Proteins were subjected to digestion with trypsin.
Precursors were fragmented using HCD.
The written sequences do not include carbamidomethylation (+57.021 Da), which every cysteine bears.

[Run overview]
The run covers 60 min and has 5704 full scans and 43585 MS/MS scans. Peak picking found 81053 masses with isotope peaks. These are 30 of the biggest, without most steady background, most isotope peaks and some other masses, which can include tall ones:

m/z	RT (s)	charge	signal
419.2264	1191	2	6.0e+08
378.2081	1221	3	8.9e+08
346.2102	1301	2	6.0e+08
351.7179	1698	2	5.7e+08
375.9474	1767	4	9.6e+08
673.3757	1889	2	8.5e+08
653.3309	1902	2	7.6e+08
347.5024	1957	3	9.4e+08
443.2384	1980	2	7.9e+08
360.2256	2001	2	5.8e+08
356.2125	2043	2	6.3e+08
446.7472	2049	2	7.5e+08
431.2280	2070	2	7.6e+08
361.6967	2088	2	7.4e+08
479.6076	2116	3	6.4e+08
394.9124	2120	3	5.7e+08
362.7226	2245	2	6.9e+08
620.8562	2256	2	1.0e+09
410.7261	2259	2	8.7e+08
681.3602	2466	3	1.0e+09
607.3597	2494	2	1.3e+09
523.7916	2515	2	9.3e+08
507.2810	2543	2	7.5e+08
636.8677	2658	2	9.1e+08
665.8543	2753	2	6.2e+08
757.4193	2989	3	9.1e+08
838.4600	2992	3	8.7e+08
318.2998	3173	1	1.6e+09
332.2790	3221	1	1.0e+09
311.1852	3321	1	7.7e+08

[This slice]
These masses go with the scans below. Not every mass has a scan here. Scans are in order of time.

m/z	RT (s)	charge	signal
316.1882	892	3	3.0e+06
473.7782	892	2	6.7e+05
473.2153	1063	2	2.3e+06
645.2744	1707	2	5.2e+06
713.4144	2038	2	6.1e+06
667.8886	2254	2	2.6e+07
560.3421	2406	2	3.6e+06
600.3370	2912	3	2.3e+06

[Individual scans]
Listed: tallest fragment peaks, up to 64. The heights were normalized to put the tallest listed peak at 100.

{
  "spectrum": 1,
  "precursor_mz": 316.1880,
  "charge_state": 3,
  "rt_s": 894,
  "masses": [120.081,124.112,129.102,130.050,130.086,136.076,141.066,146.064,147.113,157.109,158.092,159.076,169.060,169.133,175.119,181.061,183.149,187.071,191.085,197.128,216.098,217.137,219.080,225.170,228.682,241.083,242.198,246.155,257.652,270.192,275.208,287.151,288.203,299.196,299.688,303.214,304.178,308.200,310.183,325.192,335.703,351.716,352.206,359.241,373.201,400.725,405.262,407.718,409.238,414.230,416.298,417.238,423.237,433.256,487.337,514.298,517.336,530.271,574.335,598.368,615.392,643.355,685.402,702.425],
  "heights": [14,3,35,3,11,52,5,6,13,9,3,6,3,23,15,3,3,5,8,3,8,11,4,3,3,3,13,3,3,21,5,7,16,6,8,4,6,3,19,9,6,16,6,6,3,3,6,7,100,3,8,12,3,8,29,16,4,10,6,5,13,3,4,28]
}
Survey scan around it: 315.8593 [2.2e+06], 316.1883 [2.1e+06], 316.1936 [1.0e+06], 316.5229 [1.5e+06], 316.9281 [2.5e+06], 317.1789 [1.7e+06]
Peak assignments: {"y(1) +K": 147.113, "y(2) +R": 303.214, "y(3) +L": 416.298, "y(4) +A": 487.337, "y(5) +Q": 615.392, "y(5)++": 308.200, "y(6) +S": 702.425, "y(6)++": 351.716, "y(7)++ +M": 417.238, "b(7)++": 400.725, "y(1)-H2O": 129.102, "y(1)-NH3": 130.086, "y(5)-NH3": 598.368, "y(5)-NH3++": 299.688, "y(6)-NH3": 685.402, "a(2)": 217.137, "parent-H2O+++": 310.183}
Ranking: {"LMSQALRK": "99%"}

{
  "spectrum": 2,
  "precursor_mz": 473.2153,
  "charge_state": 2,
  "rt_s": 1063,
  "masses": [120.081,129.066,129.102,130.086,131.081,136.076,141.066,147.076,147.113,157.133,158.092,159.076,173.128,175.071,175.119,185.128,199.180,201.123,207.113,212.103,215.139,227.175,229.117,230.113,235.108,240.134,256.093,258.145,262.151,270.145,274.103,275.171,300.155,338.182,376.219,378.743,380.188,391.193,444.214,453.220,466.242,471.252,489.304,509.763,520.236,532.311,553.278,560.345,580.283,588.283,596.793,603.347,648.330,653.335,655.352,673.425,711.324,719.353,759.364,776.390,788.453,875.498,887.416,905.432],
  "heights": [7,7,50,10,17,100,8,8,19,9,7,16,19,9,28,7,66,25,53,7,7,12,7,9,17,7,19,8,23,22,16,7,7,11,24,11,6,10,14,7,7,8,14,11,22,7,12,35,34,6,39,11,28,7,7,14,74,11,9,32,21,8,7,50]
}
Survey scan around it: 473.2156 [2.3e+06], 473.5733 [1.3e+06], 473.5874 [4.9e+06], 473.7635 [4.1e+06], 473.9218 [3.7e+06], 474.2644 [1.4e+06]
Peak assignments: {"y(1) +R": 175.119, "y(2) +Y": 338.182, "y(3) +Q": 466.242, "y(4) +N": 580.283, "y(5) +M": 711.324, "b(2) +AY": 235.108, "y(1)-NH3": 158.092, "a(2)": 207.113, "immonium Y": 136.076}
Ranking: {"AYMNQYR": "80%"}

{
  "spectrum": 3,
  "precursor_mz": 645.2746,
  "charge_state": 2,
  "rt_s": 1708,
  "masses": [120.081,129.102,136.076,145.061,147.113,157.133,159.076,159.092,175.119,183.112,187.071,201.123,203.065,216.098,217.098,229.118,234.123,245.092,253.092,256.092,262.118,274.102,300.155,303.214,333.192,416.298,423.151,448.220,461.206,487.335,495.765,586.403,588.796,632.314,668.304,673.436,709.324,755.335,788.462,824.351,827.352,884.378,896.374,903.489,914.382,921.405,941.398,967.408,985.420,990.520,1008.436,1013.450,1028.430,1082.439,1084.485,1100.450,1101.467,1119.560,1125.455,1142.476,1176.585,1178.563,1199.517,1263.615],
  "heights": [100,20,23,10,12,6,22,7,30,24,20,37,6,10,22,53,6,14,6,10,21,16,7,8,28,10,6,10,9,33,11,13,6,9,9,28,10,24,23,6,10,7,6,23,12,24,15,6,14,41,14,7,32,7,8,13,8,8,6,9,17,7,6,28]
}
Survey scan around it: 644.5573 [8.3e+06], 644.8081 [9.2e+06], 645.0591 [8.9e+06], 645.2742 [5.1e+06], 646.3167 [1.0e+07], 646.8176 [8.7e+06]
Peak assignments: {"y(1) +K": 147.113, "y(2) +W": 333.192, "y(3) +D": 448.220, "y(5) +GY": 668.304, "y(6) +S": 755.335, "y(7) +E": 884.378, "y(8) +G": 941.398, "y(9) +S": 1028.430, "y(10) +N": 1142.476, "b(2) +FN": 262.118, "y(1)-H2O": 129.102, "y(10)-NH3": 1125.455, "b(2)-NH3": 245.092, "a(2)": 234.123, "internal-SGE-H2O": 256.092, "internal-SGE": 274.102, "internal-SGYD": 423.151, "immonium F": 120.081, "immonium Y": 136.076, "immonium W": 159.092}
Ranking: {"FNSGESGYDWK": "99%"}

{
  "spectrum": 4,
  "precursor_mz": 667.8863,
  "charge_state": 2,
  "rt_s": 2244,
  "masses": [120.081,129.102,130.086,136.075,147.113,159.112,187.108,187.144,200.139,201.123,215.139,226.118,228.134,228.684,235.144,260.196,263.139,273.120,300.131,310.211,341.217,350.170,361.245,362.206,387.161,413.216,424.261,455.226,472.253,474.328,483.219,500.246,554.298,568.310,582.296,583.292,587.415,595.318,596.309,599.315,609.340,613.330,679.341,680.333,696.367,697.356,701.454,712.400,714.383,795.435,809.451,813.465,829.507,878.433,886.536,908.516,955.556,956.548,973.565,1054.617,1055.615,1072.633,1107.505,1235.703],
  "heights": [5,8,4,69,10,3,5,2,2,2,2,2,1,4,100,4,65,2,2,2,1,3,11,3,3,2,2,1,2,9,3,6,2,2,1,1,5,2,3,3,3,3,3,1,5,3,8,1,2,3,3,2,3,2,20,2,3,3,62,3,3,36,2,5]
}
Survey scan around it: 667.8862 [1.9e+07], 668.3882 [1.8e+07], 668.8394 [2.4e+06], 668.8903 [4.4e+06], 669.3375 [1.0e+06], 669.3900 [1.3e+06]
Peak assignments: {"y(1) +K": 147.113, "y(2) +I": 260.196, "y(3) +T": 361.245, "y(4) +L": 474.328, "y(5) +L": 587.415, "y(6) +N": 701.454, "y(7) +Q": 829.507, "y(8) +G": 886.536, "y(9) +S": 973.565, "y(10) +V": 1072.633, "y(11) +Y": 1235.703, "b(2) +VY": 263.139, "b(3) +V": 362.206, "y(1)-H2O": 129.102, "y(1)-NH3": 130.086, "y(9)-H2O": 955.556, "y(9)-NH3": 956.548, "y(10)-H2O": 1054.617, "y(10)-NH3": 1055.615, "a(2)": 235.144, "internal-VS-CO": 159.112, "internal-VS": 187.108, "internal-LT-CO": 187.144, "internal-NL-CO": 200.139, "internal-LT": 215.139, "internal-NL": 228.134, "internal-SGQ": 273.120, "internal-GQN": 300.131, "internal-NLL": 341.217, "internal-YVS": 350.170, "internal-SGQN": 387.161, "internal-GQNL": 413.216, "immonium Y": 136.075}
Ranking: {"VYVSGQNLLTIK": "75%"}

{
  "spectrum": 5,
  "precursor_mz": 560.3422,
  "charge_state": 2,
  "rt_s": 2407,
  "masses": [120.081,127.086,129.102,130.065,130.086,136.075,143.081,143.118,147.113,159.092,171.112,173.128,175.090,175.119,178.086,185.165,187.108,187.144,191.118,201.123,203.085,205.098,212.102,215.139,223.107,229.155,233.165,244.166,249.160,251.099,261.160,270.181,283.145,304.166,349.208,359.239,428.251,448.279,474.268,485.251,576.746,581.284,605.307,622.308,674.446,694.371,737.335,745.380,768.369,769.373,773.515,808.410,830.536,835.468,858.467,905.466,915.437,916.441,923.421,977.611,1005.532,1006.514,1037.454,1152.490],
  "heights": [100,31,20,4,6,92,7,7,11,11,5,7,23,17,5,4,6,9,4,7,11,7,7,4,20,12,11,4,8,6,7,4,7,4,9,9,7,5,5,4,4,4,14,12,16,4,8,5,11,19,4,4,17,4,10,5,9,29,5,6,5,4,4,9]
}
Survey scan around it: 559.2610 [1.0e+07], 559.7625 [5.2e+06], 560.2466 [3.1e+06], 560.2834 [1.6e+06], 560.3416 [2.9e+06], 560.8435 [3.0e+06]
Peak assignments: {"y(1) +K": 147.113, "y(3) +TT": 349.208, "y(4) +V": 448.279, "y(6) +IL": 674.446, "y(7) +V": 773.515, "y(8) +G": 830.536, "y(9) +F": 977.611, "b(2) +AA": 143.081, "y(1)-H2O": 129.102, "y(1)-NH3": 130.086, "internal-GVI": 270.181, "internal-FGV": 304.166, "immonium F": 120.081}
Ranking: {"AAFGVILVTTK": "99%"}

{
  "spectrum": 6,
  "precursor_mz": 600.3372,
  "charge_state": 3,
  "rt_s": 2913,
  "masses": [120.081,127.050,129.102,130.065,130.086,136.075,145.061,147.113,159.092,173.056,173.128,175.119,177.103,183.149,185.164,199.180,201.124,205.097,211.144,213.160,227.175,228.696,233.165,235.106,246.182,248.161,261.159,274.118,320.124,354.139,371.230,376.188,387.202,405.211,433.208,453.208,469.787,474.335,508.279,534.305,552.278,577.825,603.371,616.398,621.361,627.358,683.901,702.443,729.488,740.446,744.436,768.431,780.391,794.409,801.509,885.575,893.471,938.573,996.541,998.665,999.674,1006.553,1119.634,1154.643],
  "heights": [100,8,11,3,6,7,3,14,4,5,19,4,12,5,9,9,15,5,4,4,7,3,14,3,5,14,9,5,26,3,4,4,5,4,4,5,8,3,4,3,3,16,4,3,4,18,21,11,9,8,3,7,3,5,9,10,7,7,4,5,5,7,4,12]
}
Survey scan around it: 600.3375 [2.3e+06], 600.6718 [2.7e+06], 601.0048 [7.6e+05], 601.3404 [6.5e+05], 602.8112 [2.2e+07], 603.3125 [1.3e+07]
Peak assignments: {"y(1) +K": 147.113, "y(2) +T": 248.161, "y(5) +ELL": 603.371, "y(6) +V": 702.443, "y(7) +V": 801.509, "y(8) +H": 938.573, "y(8)++": 469.787, "y(9)++ +E": 534.305, "y(10) +S": 1154.643, "y(10)++": 577.825, "y(11)++ +V": 627.358, "y(12)++ +L": 683.901, "y(13)++ +L": 740.446, "b(2) +GD": 173.056, "b(3) +F": 320.124, "b(4) +L": 433.208, "y(1)-H2O": 129.102, "y(1)-NH3": 130.086, "a(2)": 145.061, "a(4)": 405.211, "internal-LV-CO": 185.164, "internal-LL-CO": 199.180, "internal-LV": 213.160, "internal-LL": 227.175, "internal-FL-CO": 233.165, "internal-FL": 261.159, "internal-SEH": 354.139, "internal-DFL": 376.188, "internal-VSEH": 453.208, "immonium F": 120.081}
Ranking: {"GDFLLVSEHVVELLTK": "99%"}

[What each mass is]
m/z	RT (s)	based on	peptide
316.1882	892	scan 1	LMSQALRK
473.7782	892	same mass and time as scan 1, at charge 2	LMSQALRK
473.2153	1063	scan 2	AYMNQYR (uncertain)
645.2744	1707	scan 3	FNSGESGYDWK
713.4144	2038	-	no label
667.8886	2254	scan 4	VYVSGQNLLTIK (uncertain)
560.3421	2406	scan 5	AAFGVILVTTK
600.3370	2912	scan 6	GDFLLVSEHVVELLTK